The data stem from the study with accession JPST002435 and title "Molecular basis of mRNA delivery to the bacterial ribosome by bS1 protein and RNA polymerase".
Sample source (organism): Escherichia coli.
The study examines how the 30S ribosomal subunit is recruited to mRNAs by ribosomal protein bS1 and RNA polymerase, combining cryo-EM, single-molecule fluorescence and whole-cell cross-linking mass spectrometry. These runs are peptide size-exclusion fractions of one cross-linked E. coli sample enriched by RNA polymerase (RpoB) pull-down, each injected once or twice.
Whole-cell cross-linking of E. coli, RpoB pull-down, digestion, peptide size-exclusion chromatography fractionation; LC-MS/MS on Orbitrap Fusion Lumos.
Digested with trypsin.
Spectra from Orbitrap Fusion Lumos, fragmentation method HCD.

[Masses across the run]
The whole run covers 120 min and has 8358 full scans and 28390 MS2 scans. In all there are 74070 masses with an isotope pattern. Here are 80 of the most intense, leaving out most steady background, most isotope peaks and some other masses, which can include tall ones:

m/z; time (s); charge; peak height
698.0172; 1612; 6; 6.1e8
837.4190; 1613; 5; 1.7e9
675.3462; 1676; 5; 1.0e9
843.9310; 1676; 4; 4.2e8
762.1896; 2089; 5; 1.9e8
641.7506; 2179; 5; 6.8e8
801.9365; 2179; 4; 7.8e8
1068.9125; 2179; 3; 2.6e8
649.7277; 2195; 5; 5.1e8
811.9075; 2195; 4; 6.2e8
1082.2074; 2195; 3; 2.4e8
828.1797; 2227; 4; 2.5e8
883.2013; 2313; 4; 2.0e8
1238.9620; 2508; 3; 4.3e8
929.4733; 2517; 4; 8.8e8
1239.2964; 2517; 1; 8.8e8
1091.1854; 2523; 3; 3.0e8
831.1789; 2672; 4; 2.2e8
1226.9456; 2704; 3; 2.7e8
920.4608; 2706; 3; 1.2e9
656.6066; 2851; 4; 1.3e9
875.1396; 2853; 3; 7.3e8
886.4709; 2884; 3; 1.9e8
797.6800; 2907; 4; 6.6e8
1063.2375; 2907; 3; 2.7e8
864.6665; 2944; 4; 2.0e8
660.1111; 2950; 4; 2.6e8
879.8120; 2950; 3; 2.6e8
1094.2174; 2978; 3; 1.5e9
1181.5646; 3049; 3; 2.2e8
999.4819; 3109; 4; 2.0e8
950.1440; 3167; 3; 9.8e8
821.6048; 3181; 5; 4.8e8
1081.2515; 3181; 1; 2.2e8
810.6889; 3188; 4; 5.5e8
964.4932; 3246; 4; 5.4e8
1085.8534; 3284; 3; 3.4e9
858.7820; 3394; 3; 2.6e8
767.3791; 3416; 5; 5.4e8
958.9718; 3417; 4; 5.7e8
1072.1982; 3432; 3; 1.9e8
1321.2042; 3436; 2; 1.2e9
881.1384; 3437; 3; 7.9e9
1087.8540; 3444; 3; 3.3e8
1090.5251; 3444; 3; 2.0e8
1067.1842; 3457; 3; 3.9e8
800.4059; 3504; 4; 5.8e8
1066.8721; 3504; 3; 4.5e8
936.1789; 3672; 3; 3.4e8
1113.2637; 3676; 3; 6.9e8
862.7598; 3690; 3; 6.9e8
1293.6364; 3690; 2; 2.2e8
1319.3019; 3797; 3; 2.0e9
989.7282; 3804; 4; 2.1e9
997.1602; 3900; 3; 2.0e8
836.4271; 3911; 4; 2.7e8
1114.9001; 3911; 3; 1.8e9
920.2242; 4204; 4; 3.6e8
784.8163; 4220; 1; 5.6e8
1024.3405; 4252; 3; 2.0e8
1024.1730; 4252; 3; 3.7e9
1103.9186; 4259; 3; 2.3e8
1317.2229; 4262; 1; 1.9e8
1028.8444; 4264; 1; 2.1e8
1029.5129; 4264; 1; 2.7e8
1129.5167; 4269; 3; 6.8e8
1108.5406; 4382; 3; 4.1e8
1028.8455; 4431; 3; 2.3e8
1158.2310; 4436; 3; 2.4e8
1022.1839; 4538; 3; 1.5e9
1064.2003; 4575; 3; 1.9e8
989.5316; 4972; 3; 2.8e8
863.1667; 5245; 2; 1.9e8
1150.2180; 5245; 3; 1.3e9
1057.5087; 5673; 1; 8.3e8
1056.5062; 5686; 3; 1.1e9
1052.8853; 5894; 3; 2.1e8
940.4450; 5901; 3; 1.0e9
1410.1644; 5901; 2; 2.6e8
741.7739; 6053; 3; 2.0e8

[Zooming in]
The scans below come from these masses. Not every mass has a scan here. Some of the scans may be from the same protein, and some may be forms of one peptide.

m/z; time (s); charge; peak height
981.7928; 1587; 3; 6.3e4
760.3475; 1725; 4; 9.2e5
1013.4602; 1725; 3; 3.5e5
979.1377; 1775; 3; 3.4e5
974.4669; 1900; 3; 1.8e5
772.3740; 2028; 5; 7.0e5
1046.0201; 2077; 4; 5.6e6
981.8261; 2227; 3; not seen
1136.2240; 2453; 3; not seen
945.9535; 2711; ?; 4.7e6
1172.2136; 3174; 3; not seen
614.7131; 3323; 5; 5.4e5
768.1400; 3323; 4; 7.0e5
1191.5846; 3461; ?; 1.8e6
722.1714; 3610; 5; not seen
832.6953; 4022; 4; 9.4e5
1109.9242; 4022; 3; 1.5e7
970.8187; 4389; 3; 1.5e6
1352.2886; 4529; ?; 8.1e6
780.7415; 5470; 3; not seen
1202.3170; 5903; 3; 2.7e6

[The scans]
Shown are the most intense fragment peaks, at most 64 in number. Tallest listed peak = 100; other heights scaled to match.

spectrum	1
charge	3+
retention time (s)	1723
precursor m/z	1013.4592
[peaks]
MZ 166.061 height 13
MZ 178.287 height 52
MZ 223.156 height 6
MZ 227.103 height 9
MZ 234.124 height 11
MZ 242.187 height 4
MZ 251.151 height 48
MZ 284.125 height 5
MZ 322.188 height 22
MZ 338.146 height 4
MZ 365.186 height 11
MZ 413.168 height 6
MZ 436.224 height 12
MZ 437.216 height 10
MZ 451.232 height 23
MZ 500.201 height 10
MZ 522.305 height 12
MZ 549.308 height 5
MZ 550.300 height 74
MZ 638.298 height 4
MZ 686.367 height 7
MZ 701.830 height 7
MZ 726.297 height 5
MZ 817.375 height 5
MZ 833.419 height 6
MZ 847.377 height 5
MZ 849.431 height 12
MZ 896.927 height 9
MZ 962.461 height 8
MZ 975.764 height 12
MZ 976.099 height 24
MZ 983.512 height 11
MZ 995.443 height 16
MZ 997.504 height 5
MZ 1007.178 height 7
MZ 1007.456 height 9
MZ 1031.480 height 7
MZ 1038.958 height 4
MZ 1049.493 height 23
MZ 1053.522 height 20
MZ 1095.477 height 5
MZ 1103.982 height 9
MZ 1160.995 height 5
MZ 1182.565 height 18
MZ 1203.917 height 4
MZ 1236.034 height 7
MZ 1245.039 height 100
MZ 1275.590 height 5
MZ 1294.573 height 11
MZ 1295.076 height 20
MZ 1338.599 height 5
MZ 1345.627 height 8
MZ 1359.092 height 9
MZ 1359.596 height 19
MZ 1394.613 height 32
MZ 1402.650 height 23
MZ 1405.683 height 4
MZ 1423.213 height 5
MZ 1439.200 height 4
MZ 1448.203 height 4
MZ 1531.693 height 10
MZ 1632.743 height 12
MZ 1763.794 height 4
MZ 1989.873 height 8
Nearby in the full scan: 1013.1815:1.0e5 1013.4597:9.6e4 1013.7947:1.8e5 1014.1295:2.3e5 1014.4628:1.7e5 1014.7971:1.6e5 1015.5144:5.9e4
Peaks accounted for: 223.156 = a2, 227.103 = int. PE, 251.151 = b2, 284.125 = int. PAD, 322.188 = b3, 338.146 = int. HAE, 365.186 = y3, 413.168 = int. PADE, 436.224 = y4, 437.216 = int. HAEV, 451.232 = b4, 500.201 = int. PADES, 522.305 = a5, 549.308 = y5, 550.300 = b5, 638.298 = b12++, 686.367 = y6, 701.830 = y12++, 833.419 = b8, 847.377 = b16++, 849.431 = y7, 962.461 = b9, 975.764 = y26+++, 976.099 = y26+++ isotope, 995.443 = y17++, 1007.456 = precursor-H2O+++, 1031.480 = b10-H2O, 1038.958 = y18++, 1049.493 = b10, 1053.522 = y9, 1095.477 = b20++, 1160.995 = y20++, 1182.565 = y10, 1236.034 = y22-H2O++, 1245.039 = y22++, 1275.590 = b12, 1294.573 = y23++, 1295.076 = y23++ isotope, 1345.627 = y11, 1359.092 = y24++, 1359.596 = y24++ isotope, 1394.613 = y25++, 1402.650 = y12, 1531.693 = y13, 1632.743 = y14, 1763.794 = y15, 1989.873 = y17
Candidates, best first: {"IHAEVPADESPEMTEGYEGFYHLASMK": "99%"}

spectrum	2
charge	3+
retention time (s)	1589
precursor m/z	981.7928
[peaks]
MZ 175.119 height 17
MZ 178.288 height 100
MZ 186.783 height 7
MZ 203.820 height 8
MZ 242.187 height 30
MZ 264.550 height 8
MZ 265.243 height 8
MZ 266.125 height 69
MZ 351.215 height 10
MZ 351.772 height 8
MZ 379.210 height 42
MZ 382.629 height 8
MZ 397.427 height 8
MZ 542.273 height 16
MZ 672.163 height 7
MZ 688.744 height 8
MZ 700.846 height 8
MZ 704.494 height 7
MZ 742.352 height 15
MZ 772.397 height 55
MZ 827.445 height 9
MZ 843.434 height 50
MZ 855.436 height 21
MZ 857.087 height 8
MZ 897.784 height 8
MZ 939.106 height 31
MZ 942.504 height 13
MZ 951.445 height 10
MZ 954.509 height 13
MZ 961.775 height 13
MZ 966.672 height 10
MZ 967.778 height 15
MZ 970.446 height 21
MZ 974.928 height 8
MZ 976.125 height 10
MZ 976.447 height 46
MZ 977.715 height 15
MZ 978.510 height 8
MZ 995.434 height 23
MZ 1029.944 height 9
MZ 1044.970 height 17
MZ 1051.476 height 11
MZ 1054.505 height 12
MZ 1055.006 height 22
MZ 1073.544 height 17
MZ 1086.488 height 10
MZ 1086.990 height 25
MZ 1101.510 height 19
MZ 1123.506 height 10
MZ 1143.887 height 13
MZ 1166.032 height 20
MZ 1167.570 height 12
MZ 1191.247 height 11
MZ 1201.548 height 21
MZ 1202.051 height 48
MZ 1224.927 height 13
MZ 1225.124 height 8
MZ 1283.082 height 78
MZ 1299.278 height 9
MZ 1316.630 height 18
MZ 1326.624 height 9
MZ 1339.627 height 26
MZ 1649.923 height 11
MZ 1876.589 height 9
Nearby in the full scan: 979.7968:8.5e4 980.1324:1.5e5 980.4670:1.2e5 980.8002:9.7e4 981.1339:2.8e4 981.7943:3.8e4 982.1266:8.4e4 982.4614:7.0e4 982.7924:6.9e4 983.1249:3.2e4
Peaks accounted for: 175.119 = y1, 266.125 = b3, 351.215 = a4, 379.210 = b4, 542.273 = b5, 742.352 = b7, 772.397 = y8, 827.445 = a8, 843.434 = y9, 855.436 = b8, 939.106 = y28+++, 942.504 = y10, 954.509 = b9, 976.125 = precursor-NH3+++, 995.434 = y21++, 1044.970 = y22++, 1073.544 = y11, 1086.488 = b22++, 1086.990 = b22++ isotope, 1101.510 = y23++, 1166.032 = y24++, 1201.548 = y25++, 1202.051 = y25++ isotope, 1283.082 = y26++, 1316.630 = y14, 1339.627 = y27++
Candidates, best first: {"GAHIYAEIVGYGATSDGADMVAPSGEGAVR + a sodium ion in place of a proton (+21.982 Da) (site open)": "40%", "something else": "60%"}

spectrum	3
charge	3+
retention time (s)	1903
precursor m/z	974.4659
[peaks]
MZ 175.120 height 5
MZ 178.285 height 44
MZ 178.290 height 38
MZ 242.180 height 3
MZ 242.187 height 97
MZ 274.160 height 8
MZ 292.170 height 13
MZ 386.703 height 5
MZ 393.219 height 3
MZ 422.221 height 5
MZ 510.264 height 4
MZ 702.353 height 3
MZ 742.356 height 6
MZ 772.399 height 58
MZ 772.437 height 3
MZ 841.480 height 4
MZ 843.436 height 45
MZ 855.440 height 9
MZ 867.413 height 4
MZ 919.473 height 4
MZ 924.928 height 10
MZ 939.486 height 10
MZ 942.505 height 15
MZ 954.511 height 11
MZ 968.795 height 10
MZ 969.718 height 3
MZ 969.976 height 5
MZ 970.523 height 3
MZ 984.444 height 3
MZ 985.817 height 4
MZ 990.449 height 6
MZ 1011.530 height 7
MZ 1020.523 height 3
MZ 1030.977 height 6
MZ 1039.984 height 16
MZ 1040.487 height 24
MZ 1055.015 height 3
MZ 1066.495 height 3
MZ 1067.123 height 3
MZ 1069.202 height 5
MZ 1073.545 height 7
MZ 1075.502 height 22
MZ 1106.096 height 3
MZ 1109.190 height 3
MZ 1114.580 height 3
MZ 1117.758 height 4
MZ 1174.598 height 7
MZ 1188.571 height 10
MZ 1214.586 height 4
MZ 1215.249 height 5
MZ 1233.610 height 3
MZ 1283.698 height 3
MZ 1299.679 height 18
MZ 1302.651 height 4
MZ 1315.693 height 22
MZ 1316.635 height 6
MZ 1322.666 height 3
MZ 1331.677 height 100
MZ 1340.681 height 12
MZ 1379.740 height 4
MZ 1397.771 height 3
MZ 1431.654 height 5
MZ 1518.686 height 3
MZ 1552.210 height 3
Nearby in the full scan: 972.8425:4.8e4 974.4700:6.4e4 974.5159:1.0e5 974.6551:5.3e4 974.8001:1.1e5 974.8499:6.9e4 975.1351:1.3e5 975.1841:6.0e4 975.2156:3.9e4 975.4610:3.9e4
Peaks accounted for: 175.120 = y1, 386.703 = y8++, 422.221 = y9++, 702.353 = b14++, 742.356 = b7, 772.399 = y8, 843.436 = y9, 855.440 = b8, 867.413 = b18++, 924.928 = b19++, 942.505 = y10, 954.511 = b9, 968.795 = precursor-NH3+++, 984.444 = y21++, 990.449 = b20++, 1011.530 = b10, 1030.977 = b21-H2O++, 1039.984 = b21++, 1040.487 = b21++ isotope, 1066.495 = b22-H2O++, 1073.545 = y11, 1075.502 = b22++, 1174.598 = b11, 1188.571 = y12, 1302.651 = b13, 1316.635 = y14, 1431.654 = y15, 1518.686 = y16
Candidates, best first: {"GAHIYAEIVGYGATSDGADMVAPSGEGAVR": "99%"}

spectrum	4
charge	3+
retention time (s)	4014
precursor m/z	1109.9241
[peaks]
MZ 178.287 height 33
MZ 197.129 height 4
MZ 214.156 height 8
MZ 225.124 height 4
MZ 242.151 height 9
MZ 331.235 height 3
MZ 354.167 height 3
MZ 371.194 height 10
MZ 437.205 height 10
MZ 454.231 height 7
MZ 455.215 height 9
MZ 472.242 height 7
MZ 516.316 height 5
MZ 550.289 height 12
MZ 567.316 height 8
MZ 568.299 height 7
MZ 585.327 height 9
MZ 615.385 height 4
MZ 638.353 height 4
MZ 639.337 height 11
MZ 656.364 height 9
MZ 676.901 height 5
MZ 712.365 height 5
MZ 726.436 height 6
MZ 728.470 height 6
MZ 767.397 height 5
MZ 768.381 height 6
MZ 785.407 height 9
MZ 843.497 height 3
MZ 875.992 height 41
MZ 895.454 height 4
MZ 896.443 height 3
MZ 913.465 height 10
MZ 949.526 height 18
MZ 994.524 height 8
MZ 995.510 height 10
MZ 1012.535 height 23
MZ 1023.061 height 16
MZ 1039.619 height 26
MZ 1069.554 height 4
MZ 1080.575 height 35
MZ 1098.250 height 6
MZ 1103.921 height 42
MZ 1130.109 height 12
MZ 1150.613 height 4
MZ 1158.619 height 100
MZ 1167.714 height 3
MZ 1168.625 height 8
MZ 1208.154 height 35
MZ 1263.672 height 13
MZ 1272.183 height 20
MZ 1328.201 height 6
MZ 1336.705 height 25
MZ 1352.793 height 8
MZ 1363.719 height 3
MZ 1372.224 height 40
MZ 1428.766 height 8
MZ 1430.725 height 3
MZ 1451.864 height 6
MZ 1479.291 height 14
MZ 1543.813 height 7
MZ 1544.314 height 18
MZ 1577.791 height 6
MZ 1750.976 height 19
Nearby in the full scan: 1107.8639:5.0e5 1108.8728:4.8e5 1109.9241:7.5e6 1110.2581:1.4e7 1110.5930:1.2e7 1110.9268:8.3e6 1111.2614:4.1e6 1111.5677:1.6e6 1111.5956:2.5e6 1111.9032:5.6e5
Peaks accounted for: 197.129 = int. PV, 214.156 = a2, 225.124 = b2-NH3, 242.151 = b2, 331.235 = y3, 354.167 = b3-NH3, 371.194 = b3, 454.231 = b4-H2O, 455.215 = b4-NH3, 472.242 = b4, 516.316 = y5, 567.316 = b5-H2O, 568.299 = b5-NH3, 585.327 = b5, 615.385 = y6, 638.353 = b6-H2O, 639.337 = b6-NH3, 656.364 = b6, 676.901 = y13++, 726.436 = y14++, 728.470 = y7, 767.397 = b7-H2O, 768.381 = b7-NH3, 785.407 = b7, 843.497 = y8, 875.992 = y17++, 895.454 = b8-H2O, 896.443 = b8-NH3, 913.465 = b8, 949.526 = y18++, 994.524 = b9-H2O, 995.510 = b9-NH3, 1012.535 = b9, 1023.061 = y19++, 1039.619 = y10, 1069.554 = b10, 1080.575 = y20++, 1103.921 = precursor-H2O+++, 1130.109 = y21++, 1150.613 = b11-H2O, 1158.619 = y22++, 1167.714 = y11, 1168.625 = b11, 1208.154 = y23++, 1263.672 = y24-NH3++, 1272.183 = y24++, 1328.201 = y25-NH3++, 1336.705 = y25++, 1352.793 = y13, 1363.719 = y26-NH3++, 1372.224 = y26++, 1428.766 = y27++, 1430.725 = b13, 1451.864 = y14, 1479.291 = y28++, 1543.813 = y29++, 1544.314 = y29++ isotope, 1577.791 = b14, 1750.976 = y17
Candidates, best first: {"QLETLAEQVGVDFFPSDVGQKPVDIVNAALK": "99%"}

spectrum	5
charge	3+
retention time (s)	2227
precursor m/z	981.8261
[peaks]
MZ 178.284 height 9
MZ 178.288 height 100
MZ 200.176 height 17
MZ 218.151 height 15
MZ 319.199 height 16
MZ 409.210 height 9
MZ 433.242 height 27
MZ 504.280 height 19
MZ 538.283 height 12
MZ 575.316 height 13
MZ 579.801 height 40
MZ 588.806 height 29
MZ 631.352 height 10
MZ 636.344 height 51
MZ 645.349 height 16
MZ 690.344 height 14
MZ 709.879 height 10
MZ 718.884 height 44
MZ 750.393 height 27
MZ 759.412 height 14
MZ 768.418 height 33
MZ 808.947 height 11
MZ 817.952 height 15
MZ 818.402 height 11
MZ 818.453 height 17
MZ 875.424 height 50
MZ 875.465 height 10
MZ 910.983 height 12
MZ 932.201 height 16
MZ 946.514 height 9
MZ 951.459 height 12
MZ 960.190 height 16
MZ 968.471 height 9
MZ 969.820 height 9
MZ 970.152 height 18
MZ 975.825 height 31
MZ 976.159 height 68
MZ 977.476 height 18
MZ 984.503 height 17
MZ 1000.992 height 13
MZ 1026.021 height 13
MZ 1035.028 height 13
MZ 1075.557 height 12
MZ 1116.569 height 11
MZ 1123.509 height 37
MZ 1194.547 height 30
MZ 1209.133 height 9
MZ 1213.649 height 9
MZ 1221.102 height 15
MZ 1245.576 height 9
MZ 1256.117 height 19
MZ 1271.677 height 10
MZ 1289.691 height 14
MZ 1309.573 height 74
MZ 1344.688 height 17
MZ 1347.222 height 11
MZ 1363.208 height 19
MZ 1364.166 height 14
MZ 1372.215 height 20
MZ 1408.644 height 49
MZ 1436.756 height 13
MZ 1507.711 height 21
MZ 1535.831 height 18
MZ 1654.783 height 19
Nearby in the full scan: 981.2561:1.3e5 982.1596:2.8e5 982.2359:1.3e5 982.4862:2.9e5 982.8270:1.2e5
Peaks accounted for: 218.151 = y2, 319.199 = y3, 433.242 = y4, 504.280 = y5, 538.283 = b10++, 575.316 = y6, 579.801 = b11-H2O++, 588.806 = b11++, 636.344 = b6, 645.349 = b12++, 690.344 = y7, 709.879 = b13-H2O++, 718.884 = b13++, 750.393 = b7, 759.412 = b14-H2O++, 768.418 = b14++, 808.947 = b15-H2O++, 817.952 = b15++, 818.402 = y8, 818.453 = b15++ isotope, 875.424 = y9, 875.465 = b16++, 910.983 = b17++, 946.514 = b9, 975.825 = precursor-H2O+++, 976.159 = precursor-NH3+++, 984.503 = b18++, 1026.021 = b19-H2O++, 1035.028 = b19++, 1075.557 = b10, 1123.509 = y11, 1194.547 = y12, 1245.576 = y13-CH4SO, 1256.117 = b24++, 1271.677 = b12-H2O, 1289.691 = b12, 1309.573 = y13, 1408.644 = y14, 1436.756 = b13, 1507.711 = y15, 1535.831 = b14, 1654.783 = y16
Candidates, best first: {"QVHASINPVETLFVVDAM(+15.99)TGQDAANTAK": "98%"}

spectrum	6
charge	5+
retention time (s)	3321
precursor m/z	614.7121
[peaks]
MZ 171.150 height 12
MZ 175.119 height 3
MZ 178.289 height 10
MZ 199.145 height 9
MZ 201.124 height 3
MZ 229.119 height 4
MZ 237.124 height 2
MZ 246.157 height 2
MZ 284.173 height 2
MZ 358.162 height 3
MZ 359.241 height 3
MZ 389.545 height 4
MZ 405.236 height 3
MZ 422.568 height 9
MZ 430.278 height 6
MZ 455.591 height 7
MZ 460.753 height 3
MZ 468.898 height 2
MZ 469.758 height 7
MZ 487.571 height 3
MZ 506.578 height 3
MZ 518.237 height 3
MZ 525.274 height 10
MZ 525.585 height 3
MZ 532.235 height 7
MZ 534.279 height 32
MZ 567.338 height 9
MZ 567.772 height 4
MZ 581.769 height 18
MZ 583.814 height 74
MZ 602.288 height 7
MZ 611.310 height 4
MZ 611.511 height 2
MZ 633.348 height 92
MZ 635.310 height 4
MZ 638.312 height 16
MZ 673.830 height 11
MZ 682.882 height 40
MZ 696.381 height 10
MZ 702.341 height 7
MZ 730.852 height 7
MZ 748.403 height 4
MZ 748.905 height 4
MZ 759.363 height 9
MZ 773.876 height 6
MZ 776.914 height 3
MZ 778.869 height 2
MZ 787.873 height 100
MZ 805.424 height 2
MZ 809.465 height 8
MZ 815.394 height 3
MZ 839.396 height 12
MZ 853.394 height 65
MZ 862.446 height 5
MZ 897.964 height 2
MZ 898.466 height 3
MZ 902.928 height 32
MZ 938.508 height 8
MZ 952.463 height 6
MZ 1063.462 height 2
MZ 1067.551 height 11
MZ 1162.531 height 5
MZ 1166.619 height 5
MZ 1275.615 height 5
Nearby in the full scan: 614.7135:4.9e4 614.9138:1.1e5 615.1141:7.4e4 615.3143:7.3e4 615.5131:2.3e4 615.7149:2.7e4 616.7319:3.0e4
Peaks accounted for: 171.150 = int. VV-CO, 175.119 = y1, 199.145 = int. VV, 201.124 = int. VE-CO, 229.119 = int. VE, 237.124 = a2, 246.157 = y2, 284.173 = y5++, 358.162 = int. VEE, 359.241 = y3, 389.545 = y10+++, 405.236 = y7++, 422.568 = y11+++, 430.278 = y4, 455.591 = y12+++, 460.753 = y8-H2O++, 469.758 = y8++, 487.571 = b14+++, 506.578 = b15+++, 525.274 = y9-H2O++, 525.585 = b16+++, 532.235 = b9++, 534.279 = y9++, 567.338 = y5, 581.769 = b10++, 583.814 = y10++, 602.288 = b18+++, 611.310 = precursor-NH3^5, 611.511 = precursor-NH3^5 isotope, 633.348 = y11++, 635.310 = b19+++, 638.312 = b11++, 673.830 = b12++, 682.882 = y12++, 696.381 = y6, 702.341 = b13++, 730.852 = b14++, 748.403 = y13++, 748.905 = y13++ isotope, 759.363 = b15++, 776.914 = y14++, 778.869 = b16-H2O++, 787.873 = b16++, 805.424 = y15++, 809.465 = y7, 853.394 = b17++, 862.446 = y17++, 897.964 = y18++, 898.466 = y18++ isotope, 902.928 = b18++, 938.508 = y8, 952.463 = b19++, 1063.462 = b9, 1067.551 = y9, 1162.531 = b10, 1166.619 = y10, 1275.615 = b11
Candidates, best first: {"TYDAHRDGFVIAGGGGMVVVEELEHALAR": "99%"}

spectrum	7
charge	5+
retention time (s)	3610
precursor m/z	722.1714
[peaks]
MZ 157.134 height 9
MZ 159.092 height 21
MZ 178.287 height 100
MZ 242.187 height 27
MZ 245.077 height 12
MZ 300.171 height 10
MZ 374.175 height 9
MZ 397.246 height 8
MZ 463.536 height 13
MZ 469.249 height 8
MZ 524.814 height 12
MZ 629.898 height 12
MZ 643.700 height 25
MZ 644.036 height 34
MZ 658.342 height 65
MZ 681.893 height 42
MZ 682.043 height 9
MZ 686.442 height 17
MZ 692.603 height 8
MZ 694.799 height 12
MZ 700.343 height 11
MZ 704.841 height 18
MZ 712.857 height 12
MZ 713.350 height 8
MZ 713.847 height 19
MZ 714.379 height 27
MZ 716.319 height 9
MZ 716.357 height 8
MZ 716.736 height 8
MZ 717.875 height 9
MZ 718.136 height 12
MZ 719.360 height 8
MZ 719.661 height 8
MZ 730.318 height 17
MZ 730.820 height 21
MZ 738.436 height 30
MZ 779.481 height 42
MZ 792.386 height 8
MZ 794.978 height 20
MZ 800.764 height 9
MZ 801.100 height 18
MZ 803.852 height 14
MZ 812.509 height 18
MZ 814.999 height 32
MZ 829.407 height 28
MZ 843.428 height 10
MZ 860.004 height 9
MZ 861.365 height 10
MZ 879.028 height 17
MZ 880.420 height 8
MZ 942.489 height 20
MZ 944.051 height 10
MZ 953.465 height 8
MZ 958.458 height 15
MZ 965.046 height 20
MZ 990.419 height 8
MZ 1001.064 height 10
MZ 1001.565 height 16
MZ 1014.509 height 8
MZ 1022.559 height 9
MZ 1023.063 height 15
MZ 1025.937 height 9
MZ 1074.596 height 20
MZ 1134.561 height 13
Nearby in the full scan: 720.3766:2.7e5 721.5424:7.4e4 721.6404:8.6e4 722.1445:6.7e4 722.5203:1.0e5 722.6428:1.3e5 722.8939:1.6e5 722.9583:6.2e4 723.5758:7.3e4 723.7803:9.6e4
Peaks accounted for: 159.092 = imm. W, 629.898 = y11++, 686.442 = y12++, 694.799 = b12++, 716.736 = y18+++, 730.318 = b13++, 730.820 = b13++ isotope, 779.481 = y13++, 803.852 = b14++, 814.999 = y14++, 861.365 = b15++, 879.028 = y15++, 880.420 = b8, 1001.064 = y17++, 1001.565 = y17++ isotope, 1074.596 = y18++
Candidates, best first: {"TNDEAHLVYC(+57.02)QGAFDEQAWLLIAILKPEPHK": "90%"}

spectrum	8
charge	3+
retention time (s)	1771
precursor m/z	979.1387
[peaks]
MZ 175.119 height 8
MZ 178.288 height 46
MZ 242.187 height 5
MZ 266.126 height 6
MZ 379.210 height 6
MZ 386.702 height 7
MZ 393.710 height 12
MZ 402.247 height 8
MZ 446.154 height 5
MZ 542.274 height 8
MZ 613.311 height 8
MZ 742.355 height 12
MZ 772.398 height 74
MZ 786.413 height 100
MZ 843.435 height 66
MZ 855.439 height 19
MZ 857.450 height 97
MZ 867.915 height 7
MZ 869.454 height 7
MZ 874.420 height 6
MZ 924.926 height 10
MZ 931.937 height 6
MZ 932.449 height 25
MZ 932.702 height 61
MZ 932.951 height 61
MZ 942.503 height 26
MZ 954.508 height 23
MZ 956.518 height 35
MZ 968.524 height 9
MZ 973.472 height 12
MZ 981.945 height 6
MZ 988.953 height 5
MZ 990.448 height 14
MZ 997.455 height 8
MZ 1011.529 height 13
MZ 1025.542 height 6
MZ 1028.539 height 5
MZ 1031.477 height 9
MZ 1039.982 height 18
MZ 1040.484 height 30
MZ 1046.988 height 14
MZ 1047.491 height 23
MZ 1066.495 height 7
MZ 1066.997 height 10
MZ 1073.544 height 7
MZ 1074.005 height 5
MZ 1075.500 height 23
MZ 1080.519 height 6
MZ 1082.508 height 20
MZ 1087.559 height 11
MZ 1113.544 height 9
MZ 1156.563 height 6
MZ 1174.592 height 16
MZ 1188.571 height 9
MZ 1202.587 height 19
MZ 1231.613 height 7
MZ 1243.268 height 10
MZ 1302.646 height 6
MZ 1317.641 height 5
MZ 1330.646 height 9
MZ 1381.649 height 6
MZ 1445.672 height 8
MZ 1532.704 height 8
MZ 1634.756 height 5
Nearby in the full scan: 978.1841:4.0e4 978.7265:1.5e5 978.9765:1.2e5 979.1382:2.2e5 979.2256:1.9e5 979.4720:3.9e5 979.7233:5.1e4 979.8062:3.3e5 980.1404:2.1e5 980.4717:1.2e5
Against scan 3, the neutral mass is about 14.02 Da heavier. Recurring here: scan 3's b10, b11, b13, b19++, b20++, b21++, b22++ and y1. Shifted by that mass, divided by the ion's charge: that scan's y8 to 786.413, y8++ to 393.710, y9 to 857.450, y10 to 956.518, y11 to 1087.559.
Peaks accounted for: 175.119 = y1, 266.126 = b3, 379.210 = b4, 393.710 = y8++, 402.247 = y4, 542.274 = b5, 613.311 = b6, 742.355 = b7, 786.413 = y8, 855.439 = b8, 857.450 = y9, 924.926 = b19++, 954.508 = b9, 956.518 = y10, 990.448 = b20++, 1011.529 = b10, 1039.982 = b21++, 1040.484 = b21++ isotope, 1066.495 = b22-H2O++, 1066.997 = b22-H2O++ isotope, 1075.500 = b22++, 1087.559 = y11, 1174.592 = b11, 1188.571 = y25-H2O++, 1202.587 = y12, 1231.613 = b12, 1302.646 = b13, 1330.646 = y14, 1445.672 = y15, 1532.704 = y16
Candidates, best first: {"GAHIYAEIVGYGATSDGADMVAPSGE(+14.02)GAVR": "75%", "GAHIYAEIVGYGATSDGAD(+14.02)MVAPSGEGAVR": "5%", "something else": "20%"}
Localization is not certain.

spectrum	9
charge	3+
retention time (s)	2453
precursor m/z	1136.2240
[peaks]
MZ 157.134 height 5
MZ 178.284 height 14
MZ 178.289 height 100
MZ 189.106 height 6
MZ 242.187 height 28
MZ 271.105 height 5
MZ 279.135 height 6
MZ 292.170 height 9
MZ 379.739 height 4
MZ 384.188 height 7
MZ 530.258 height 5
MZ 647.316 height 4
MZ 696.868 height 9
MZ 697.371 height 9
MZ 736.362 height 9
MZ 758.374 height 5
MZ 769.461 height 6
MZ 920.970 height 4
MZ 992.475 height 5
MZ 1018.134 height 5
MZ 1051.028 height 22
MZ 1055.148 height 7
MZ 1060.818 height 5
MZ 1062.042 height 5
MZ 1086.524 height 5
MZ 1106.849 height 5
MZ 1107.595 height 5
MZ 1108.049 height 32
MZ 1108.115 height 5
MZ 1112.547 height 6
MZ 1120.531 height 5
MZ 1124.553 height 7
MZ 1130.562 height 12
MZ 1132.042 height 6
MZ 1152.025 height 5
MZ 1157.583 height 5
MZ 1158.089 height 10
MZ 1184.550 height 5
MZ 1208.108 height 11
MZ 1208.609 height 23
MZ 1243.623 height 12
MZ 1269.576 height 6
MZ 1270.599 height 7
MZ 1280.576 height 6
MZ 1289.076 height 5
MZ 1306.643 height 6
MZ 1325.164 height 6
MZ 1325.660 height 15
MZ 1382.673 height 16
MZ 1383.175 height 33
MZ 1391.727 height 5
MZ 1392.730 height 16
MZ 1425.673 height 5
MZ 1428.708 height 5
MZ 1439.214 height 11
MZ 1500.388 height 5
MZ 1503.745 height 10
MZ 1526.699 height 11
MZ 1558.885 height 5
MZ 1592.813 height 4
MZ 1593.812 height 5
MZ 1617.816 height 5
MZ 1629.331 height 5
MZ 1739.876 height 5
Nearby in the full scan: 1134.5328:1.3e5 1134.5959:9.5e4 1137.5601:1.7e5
Peaks accounted for: 271.105 = b3-H2O, 384.188 = b4-H2O, 530.258 = b5, 647.316 = y6, 696.868 = y13++, 697.371 = y13++ isotope, 758.374 = b7, 920.970 = y17++, 992.475 = b9, 1051.028 = y19++, 1107.595 = y10, 1108.049 = y20++, 1130.562 = precursor-NH3+++, 1157.583 = y21++, 1158.089 = y21++ isotope, 1208.108 = y22++, 1208.609 = y22++ isotope, 1243.623 = y23++, 1306.643 = b12, 1325.164 = y24++, 1325.660 = y24++ isotope, 1382.673 = y25++, 1383.175 = y25++ isotope, 1392.730 = y13, 1439.214 = y26++, 1592.813 = y15, 1593.812 = y15 isotope, 1739.876 = y16
Candidates, best first: {"NSSLQLDYATVNPYTFAEPTSPHIISAQEGR": "90%"}

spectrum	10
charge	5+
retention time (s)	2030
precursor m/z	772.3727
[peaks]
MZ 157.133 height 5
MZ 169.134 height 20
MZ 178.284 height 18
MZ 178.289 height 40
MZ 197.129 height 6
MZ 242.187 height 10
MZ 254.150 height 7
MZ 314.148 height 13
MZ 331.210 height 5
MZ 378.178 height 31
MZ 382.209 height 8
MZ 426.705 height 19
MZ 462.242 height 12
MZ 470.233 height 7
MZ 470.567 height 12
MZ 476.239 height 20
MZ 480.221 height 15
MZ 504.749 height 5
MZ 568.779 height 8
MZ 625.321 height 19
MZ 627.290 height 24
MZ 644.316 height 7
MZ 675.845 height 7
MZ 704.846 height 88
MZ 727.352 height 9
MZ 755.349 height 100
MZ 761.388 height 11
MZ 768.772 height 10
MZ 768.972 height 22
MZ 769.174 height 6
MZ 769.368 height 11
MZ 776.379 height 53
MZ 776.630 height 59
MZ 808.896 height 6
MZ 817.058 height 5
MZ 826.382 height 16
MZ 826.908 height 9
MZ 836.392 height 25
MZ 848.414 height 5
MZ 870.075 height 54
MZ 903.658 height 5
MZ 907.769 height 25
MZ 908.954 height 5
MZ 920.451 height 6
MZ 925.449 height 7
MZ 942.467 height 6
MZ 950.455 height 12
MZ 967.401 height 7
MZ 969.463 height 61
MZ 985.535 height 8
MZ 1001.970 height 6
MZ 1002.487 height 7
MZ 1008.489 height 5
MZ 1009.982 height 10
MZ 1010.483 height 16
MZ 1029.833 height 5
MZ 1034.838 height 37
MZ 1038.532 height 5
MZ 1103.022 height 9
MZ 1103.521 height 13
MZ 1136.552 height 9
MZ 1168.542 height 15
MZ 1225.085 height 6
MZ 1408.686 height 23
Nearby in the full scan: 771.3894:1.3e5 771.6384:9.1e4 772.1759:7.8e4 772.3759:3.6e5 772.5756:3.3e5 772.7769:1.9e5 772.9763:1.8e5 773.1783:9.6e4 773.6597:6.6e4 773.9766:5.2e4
Peaks accounted for: 169.134 = int. PV-CO, 197.129 = int. PV, 254.150 = int. PVG, 314.148 = b5++, 331.210 = y3, 378.178 = b6++, 382.209 = int. QPVG, 426.705 = b7++, 470.233 = y14+++, 470.567 = y14+++ isotope, 476.239 = b8++, 480.221 = b4, 504.749 = b9++, 568.779 = b10++, 625.321 = b11++, 627.290 = b5, 675.845 = b12++, 704.846 = y14++, 727.352 = a6, 755.349 = b6, 761.388 = y15++, 768.772 = precursor-NH3^5, 768.972 = precursor-NH3^5 isotope, 769.174 = precursor-NH3^5 2nd isotope, 769.368 = y7, 817.058 = b22+++, 826.382 = y8, 826.908 = y16++, 836.392 = y24+++, 870.075 = y25+++, 907.769 = y26+++, 925.449 = y9, 950.455 = y27+++, 969.463 = y28+++, 1002.487 = y29+++, 1008.489 = b9, 1009.982 = b19++, 1010.483 = b19++ isotope, 1034.838 = y30+++, 1038.532 = y10, 1103.022 = b20++, 1103.521 = b20++ isotope, 1136.552 = b10, 1168.542 = b21++, 1225.085 = b22++, 1408.686 = y14
Candidates, best first: {"HLNDFQPVGQLTGC(+57.02)THAAAWMLPSGELVGGHEDVGR as its M+1 isotope": "99%"}

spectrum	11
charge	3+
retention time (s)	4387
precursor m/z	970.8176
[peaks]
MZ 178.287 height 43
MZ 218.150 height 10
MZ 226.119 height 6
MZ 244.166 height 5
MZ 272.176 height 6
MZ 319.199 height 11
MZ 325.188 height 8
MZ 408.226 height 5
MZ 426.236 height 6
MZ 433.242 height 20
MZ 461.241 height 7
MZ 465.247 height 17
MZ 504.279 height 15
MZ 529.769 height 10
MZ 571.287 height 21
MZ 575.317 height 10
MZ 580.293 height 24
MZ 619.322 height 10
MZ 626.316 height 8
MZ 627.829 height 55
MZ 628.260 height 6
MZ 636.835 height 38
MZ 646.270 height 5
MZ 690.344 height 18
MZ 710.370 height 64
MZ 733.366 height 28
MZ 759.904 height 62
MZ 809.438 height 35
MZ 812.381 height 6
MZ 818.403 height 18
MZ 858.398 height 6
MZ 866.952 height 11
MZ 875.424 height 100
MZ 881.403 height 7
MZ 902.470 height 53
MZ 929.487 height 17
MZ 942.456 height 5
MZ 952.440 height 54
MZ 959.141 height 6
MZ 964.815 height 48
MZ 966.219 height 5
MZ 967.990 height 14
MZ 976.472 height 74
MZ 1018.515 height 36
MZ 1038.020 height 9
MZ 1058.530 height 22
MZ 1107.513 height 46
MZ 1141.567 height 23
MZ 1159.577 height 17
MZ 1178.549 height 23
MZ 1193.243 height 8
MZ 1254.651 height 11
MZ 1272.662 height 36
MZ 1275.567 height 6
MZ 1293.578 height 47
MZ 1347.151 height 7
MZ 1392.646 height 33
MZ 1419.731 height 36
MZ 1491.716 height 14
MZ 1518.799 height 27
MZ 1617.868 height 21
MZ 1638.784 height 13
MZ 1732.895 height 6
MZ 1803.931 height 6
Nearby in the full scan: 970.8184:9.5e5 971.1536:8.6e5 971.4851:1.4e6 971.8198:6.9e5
Compared with scan 5, this peptide measures about 33.03 Da lighter. Recurring here: that scan's y2, y3, y4, y5, y6, y7, y8 and y9. Moved by the same mass, divided by the ion's charge: that scan's b18++ to 967.990, b19++ to 1018.515.
Peaks accounted for: 218.150 = y2, 319.199 = y3, 325.188 = int. INP, 433.242 = y4, 461.241 = int. FVVD, 465.247 = b9++, 504.279 = y5, 529.769 = b10++, 571.287 = b11-H2O++, 575.317 = y6, 580.293 = b11++, 619.322 = b6, 627.829 = b12-H2O++, 636.835 = b12++, 690.344 = y7, 710.370 = b13++, 733.366 = b7, 759.904 = b14++, 809.438 = b15++, 818.403 = y8, 858.398 = y9-NH3, 866.952 = b16++, 875.424 = y9, 902.470 = b17++, 929.487 = b9, 964.815 = precursor-H2O+++, 967.990 = b18++, 976.472 = y10, 1018.515 = b19++, 1038.020 = b20-H2O++, 1058.530 = b10, 1107.513 = y11, 1141.567 = b11-H2O, 1159.577 = b11, 1178.549 = y12, 1254.651 = b12-H2O, 1272.662 = b12, 1275.567 = y13-H2O, 1293.578 = y13, 1347.151 = b26++, 1392.646 = y14, 1419.731 = b13, 1491.716 = y15, 1518.799 = b14, 1617.868 = b15, 1638.784 = y16, 1732.895 = b16, 1803.931 = b17
Candidates, best first: {"(-17.03)-QVHASINPVETLFVVDAMTGQDAANTAK": "99%"}

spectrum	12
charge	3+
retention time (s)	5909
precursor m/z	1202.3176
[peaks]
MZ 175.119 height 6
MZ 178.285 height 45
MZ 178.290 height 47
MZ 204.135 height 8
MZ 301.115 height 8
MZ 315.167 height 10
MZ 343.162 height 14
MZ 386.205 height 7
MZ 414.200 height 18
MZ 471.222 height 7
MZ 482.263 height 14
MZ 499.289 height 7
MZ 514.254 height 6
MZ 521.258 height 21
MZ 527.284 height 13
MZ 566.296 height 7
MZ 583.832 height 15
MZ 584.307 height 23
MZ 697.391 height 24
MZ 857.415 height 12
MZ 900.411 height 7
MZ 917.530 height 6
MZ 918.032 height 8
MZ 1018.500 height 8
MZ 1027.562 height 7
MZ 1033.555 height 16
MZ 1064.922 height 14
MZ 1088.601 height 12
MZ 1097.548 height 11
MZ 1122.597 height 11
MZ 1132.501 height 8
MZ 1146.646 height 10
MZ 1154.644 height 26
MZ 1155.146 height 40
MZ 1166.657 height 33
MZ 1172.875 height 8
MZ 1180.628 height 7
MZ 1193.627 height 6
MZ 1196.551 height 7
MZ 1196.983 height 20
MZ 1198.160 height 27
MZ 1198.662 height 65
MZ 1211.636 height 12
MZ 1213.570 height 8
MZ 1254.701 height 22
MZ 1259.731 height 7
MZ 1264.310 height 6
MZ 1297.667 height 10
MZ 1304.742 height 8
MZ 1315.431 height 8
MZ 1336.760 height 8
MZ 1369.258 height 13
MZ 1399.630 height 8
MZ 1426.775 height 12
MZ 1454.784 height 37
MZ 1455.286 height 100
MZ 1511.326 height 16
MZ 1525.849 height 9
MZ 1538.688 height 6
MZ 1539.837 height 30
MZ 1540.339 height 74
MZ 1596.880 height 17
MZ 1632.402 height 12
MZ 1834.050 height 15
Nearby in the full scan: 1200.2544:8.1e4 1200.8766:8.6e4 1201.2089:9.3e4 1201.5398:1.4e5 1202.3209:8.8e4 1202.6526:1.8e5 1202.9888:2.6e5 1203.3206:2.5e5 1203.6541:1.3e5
Peaks accounted for: 204.135 = y2, 315.167 = a4, 343.162 = b4, 386.205 = a5, 414.200 = b5, 499.289 = a6, 521.258 = y5, 527.284 = b6, 566.296 = b7-H2O, 584.307 = b7, 697.391 = b8, 917.530 = y17++, 918.032 = y17++ isotope, 1033.555 = y10, 1097.548 = b12, 1146.646 = y11, 1154.644 = y21++, 1155.146 = y21++ isotope, 1198.160 = y22++, 1198.662 = y22++ isotope, 1254.701 = y23++, 1259.731 = y12, 1297.667 = b14, 1454.784 = y27++, 1455.286 = y27++ isotope, 1511.326 = y28++, 1539.837 = y29++, 1540.339 = y29++ isotope, 1834.050 = y17
Candidates, best first: {"GGDIALGIGDEVLSPVMFPVLHQLLGQTLITTDGK": "90%"}

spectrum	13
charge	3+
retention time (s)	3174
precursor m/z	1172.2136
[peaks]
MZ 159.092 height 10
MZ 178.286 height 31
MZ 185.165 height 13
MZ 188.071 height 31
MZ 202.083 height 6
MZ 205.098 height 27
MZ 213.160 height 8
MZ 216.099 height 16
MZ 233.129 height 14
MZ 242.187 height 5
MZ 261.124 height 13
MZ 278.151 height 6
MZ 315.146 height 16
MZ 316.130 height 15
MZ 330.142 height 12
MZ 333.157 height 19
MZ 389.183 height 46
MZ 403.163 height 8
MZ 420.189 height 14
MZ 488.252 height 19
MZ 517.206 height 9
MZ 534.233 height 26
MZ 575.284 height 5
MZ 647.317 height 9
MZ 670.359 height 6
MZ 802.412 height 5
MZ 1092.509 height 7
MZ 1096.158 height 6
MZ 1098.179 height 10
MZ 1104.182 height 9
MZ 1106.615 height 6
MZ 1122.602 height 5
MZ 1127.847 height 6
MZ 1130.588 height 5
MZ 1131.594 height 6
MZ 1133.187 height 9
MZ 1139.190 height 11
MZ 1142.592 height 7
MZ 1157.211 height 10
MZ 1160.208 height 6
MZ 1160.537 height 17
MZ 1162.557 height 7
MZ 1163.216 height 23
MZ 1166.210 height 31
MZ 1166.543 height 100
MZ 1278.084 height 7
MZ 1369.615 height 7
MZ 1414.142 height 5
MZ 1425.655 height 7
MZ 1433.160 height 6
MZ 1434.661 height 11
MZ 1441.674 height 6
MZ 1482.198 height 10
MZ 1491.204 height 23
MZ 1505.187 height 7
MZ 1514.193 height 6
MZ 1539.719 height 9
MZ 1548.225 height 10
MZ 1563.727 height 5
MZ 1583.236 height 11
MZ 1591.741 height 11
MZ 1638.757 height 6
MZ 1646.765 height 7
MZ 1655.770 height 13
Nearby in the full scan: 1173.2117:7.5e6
Peaks accounted for: 159.092 = imm. W, 517.206 = b10-NH3++, 647.317 = y5, 1441.674 = y12
Candidates, best first: {"GEKVAN(+0.98)DDGYDLGQGAGFYLNATQPPWATHYR as its M+2 isotope": "20%", "GEKVANDDGYDLGQGAGFYLN(+0.98)ATQPPWATHYR as its M+2 isotope": "15%", "GEKVANDDGYDLGQGAGFYLNATQPPWATHYR as its M+3 isotope": "10%", "GEKVANDDGYDLGQGAGFYLNATQ(+0.98)PPWATHYR as its M+2 isotope": "5%", "something else": "50%"}
Either deamidation, or the instrument picked a heavier isotope.

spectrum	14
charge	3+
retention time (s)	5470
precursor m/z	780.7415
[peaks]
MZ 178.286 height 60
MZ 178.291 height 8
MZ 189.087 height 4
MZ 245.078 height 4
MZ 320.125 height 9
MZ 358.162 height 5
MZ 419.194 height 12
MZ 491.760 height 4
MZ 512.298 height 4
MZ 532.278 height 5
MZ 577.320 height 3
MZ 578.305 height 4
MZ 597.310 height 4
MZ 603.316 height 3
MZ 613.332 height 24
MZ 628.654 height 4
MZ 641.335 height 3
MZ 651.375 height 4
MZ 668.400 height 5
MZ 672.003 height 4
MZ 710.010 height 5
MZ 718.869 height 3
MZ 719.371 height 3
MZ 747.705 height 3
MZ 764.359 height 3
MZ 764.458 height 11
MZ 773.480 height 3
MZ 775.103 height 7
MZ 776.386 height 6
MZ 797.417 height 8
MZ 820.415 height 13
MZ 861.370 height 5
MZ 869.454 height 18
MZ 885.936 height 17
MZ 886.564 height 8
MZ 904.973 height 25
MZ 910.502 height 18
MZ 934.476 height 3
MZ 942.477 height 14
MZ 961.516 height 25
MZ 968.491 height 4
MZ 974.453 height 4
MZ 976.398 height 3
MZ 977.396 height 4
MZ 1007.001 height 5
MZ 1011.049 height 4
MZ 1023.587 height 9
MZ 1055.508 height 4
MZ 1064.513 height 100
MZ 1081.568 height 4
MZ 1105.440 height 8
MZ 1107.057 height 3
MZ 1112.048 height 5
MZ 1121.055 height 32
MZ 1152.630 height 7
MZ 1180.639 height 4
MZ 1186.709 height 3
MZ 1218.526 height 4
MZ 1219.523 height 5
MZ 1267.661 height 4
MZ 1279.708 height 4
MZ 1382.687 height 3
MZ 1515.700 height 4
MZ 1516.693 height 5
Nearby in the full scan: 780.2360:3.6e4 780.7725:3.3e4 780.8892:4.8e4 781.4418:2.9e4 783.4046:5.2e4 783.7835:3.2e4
Peaks accounted for: 320.125 = b3, 419.194 = b4, 532.278 = b5, 603.316 = b6, 869.454 = y17++, 904.973 = y18++, 961.516 = y19++, 1011.049 = y20++, 1081.568 = y9, 1180.639 = y10, 1279.708 = y11
Candidates, best first: {"DGFVIAGGGGMVVVE(+14.02)ELEHALAR": "10%", "DGFVIAGGGGMVVVEE(+14.02)LEHALAR": "10%", "DGFVIAGGGGMVVVEELE(+14.02)HALAR": "10%", "something else": "70%"}
Localization is not certain.

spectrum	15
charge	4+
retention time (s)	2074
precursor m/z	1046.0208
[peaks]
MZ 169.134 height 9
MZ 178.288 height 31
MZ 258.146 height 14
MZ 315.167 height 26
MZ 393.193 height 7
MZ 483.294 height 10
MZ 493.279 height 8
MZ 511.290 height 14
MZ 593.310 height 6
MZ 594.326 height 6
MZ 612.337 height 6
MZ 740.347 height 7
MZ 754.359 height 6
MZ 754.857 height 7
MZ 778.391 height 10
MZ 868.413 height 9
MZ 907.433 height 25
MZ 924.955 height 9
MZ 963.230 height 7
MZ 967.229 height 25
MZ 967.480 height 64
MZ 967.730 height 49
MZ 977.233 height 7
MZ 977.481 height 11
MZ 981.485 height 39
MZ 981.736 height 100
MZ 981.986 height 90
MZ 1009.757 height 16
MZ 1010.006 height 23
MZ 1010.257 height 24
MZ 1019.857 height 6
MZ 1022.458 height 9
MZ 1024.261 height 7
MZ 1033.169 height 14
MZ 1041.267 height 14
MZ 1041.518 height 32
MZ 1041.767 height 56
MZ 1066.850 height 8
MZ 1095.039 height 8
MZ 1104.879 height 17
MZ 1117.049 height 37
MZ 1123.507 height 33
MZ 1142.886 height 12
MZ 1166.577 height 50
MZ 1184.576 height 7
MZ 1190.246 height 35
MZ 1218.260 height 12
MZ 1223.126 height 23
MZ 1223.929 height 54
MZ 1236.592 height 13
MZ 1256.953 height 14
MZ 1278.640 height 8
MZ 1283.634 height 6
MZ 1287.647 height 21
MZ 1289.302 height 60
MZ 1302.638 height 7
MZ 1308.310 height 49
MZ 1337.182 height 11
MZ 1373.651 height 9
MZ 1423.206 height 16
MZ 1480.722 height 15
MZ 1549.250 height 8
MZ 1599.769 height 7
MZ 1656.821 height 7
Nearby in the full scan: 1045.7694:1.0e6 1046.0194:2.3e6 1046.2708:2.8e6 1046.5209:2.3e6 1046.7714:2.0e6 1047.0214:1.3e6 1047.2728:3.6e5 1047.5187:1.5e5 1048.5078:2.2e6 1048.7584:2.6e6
Peaks accounted for: 754.359 = b6, 981.485 = b8, 1041.518 = b28+++, 1041.767 = precursor-NH3++++, 1184.576 = y20++, 1302.638 = y22++, 1480.722 = b13
Candidates, best first: {"RTFTTM(+15.99)LNDLGVDPHVVEQLTGHQMPGMQRVYNHSR": "60%", "something else": "40%"}

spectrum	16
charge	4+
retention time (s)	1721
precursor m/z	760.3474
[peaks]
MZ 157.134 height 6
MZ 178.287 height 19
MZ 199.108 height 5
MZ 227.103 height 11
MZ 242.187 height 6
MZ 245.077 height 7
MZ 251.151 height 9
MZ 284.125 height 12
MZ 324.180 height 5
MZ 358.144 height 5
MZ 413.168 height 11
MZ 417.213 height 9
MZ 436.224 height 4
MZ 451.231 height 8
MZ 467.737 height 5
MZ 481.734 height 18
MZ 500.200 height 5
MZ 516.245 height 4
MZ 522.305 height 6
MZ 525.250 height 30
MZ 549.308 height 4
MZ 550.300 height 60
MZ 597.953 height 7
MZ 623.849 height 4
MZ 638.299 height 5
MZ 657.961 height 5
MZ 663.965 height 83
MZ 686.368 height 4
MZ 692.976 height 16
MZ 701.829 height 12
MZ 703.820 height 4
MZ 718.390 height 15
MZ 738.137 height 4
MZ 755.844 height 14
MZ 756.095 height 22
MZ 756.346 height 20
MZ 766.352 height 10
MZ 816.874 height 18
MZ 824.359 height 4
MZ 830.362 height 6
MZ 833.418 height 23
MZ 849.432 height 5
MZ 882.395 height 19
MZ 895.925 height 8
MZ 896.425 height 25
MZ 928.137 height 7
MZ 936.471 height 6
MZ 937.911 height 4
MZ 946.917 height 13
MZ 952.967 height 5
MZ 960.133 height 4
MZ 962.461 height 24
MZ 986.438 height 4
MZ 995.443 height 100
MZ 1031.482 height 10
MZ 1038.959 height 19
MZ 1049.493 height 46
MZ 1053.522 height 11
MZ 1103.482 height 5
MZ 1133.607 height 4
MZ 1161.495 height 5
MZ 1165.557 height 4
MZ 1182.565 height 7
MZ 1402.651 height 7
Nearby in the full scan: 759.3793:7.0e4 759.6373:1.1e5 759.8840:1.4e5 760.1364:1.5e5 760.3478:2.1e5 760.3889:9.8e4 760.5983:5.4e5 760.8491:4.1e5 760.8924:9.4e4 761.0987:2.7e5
Same neutral mass as scan 1, in a different charge state and at about the same time. The peaks in common include that scan's y6, y7, y9, y10, y12, y12++, y17++ and y18++.
Peaks accounted for: 199.108 = int. PE-CO, 227.103 = int. PE, 245.077 = int. DE, 251.151 = b2, 284.125 = int. PAD, 324.180 = b6++, 358.144 = int. PEM, 413.168 = int. PADE, 417.213 = b8++, 436.224 = y4, 451.231 = b4, 481.734 = b9++, 500.200 = int. PADES, 516.245 = b10-H2O++, 522.305 = a5, 525.250 = b10++, 549.308 = y5, 550.300 = b5, 638.299 = b12++, 663.965 = y17+++, 686.368 = y6, 692.976 = y18+++, 701.829 = y12++, 703.820 = b13++, 718.390 = b7, 755.844 = precursor-H2O++++, 756.095 = precursor-NH3++++, 756.346 = precursor-NH3++++ isotope, 766.352 = y13++, 816.874 = y14++, 830.362 = y22+++, 833.418 = b8, 849.432 = y7, 882.395 = y15++, 937.911 = y16-H2O++, 946.917 = y16++, 962.461 = b9, 986.438 = y17-H2O++, 995.443 = y17++, 1031.482 = b10-H2O, 1038.959 = y18++, 1049.493 = b10, 1053.522 = y9, 1103.482 = y19++, 1182.565 = y10, 1402.651 = y12
Candidates, best first: {"IHAEVPADESPEMTEGYEGFYHLASMK": "99%"}

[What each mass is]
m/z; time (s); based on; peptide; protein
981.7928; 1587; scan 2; GAHIYAEIVGYGATSDGADMVAPSGEGAVR, carrying a sodium ion in place of a proton (+21.982 Da) at an undetermined site (only a guess); fabB, if the peptide is right
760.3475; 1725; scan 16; IHAEVPADESPEMTEGYEGFYHLASMK; pepT
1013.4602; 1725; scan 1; IHAEVPADESPEMTEGYEGFYHLASMK; pepT
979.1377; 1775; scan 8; GAHIYAEIVGYGATSDGADMVAPSGE(+14.02)GAVR (uncertain); fabB, if the peptide is right
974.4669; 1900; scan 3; GAHIYAEIVGYGATSDGADMVAPSGEGAVR; fabB
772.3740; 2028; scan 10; HLNDFQPVGQLTGC(+57.02)THAAAWMLPSGELVGGHEDVGR as its M+1 isotope; fdhD
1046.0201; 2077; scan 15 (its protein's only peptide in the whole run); RTFTTM(+15.99)LNDLGVDPHVVEQLTGHQMPGMQRVYNHSR (uncertain); Integrase of prophage CP-933C (Q8X775), if the peptide is right (rests on one peptide)
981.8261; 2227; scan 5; QVHASINPVETLFVVDAM(+15.99)TGQDAANTAK; ffh
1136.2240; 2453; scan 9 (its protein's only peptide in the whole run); NSSLQLDYATVNPYTFAEPTSPHIISAQEGR; bioD1 (rests on one peptide)
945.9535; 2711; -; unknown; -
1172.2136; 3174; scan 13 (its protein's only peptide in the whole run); GEKVAN(+0.98)DDGYDLGQGAGFYLNATQPPWATHYR as its M+2 isotope (only a guess); yeiG, if the peptide is right (rests on one peptide)
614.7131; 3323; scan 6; TYDAHRDGFVIAGGGGMVVVEELEHALAR; fabB
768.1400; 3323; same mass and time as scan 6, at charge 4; TYDAHRDGFVIAGGGGMVVVEELEHALAR; fabB
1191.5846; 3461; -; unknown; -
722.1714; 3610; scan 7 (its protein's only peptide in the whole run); TNDEAHLVYC(+57.02)QGAFDEQAWLLIAILKPEPHK; yafO (rests on one peptide)
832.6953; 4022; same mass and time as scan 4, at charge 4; QLETLAEQVGVDFFPSDVGQKPVDIVNAALK; ffh
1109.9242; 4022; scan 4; QLETLAEQVGVDFFPSDVGQKPVDIVNAALK; ffh
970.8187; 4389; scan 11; (-17.03)-QVHASINPVETLFVVDAMTGQDAANTAK; ffh
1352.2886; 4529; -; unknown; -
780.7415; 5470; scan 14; DGFVIAGGGGMVVVE(+14.02)ELEHALAR (only a guess); fabB, if the peptide is right
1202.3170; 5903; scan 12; GGDIALGIGDEVLSPVMFPVLHQLLGQTLITTDGK; pepT

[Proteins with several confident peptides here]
- Scans 1, 12 and 16: 2 peptides of Peptidase T (pepT, P65804). These scans cover residues 100-134 and 241-267 of its 408 residues.
- Scans 3 and 6: 2 peptides of 3-oxoacyl-[acyl-carrier-protein] synthase 1 (fabB, P0A953). These scans cover residues 221-279 of its 406 residues. Scans 2, 8 and 14 may belong here too.
- Scans 4, 5 and 11: 2 peptides of Signal recognition particle protein (ffh, P0AGD9). These scans cover residues 147-177 and 207-234 of its 453 residues.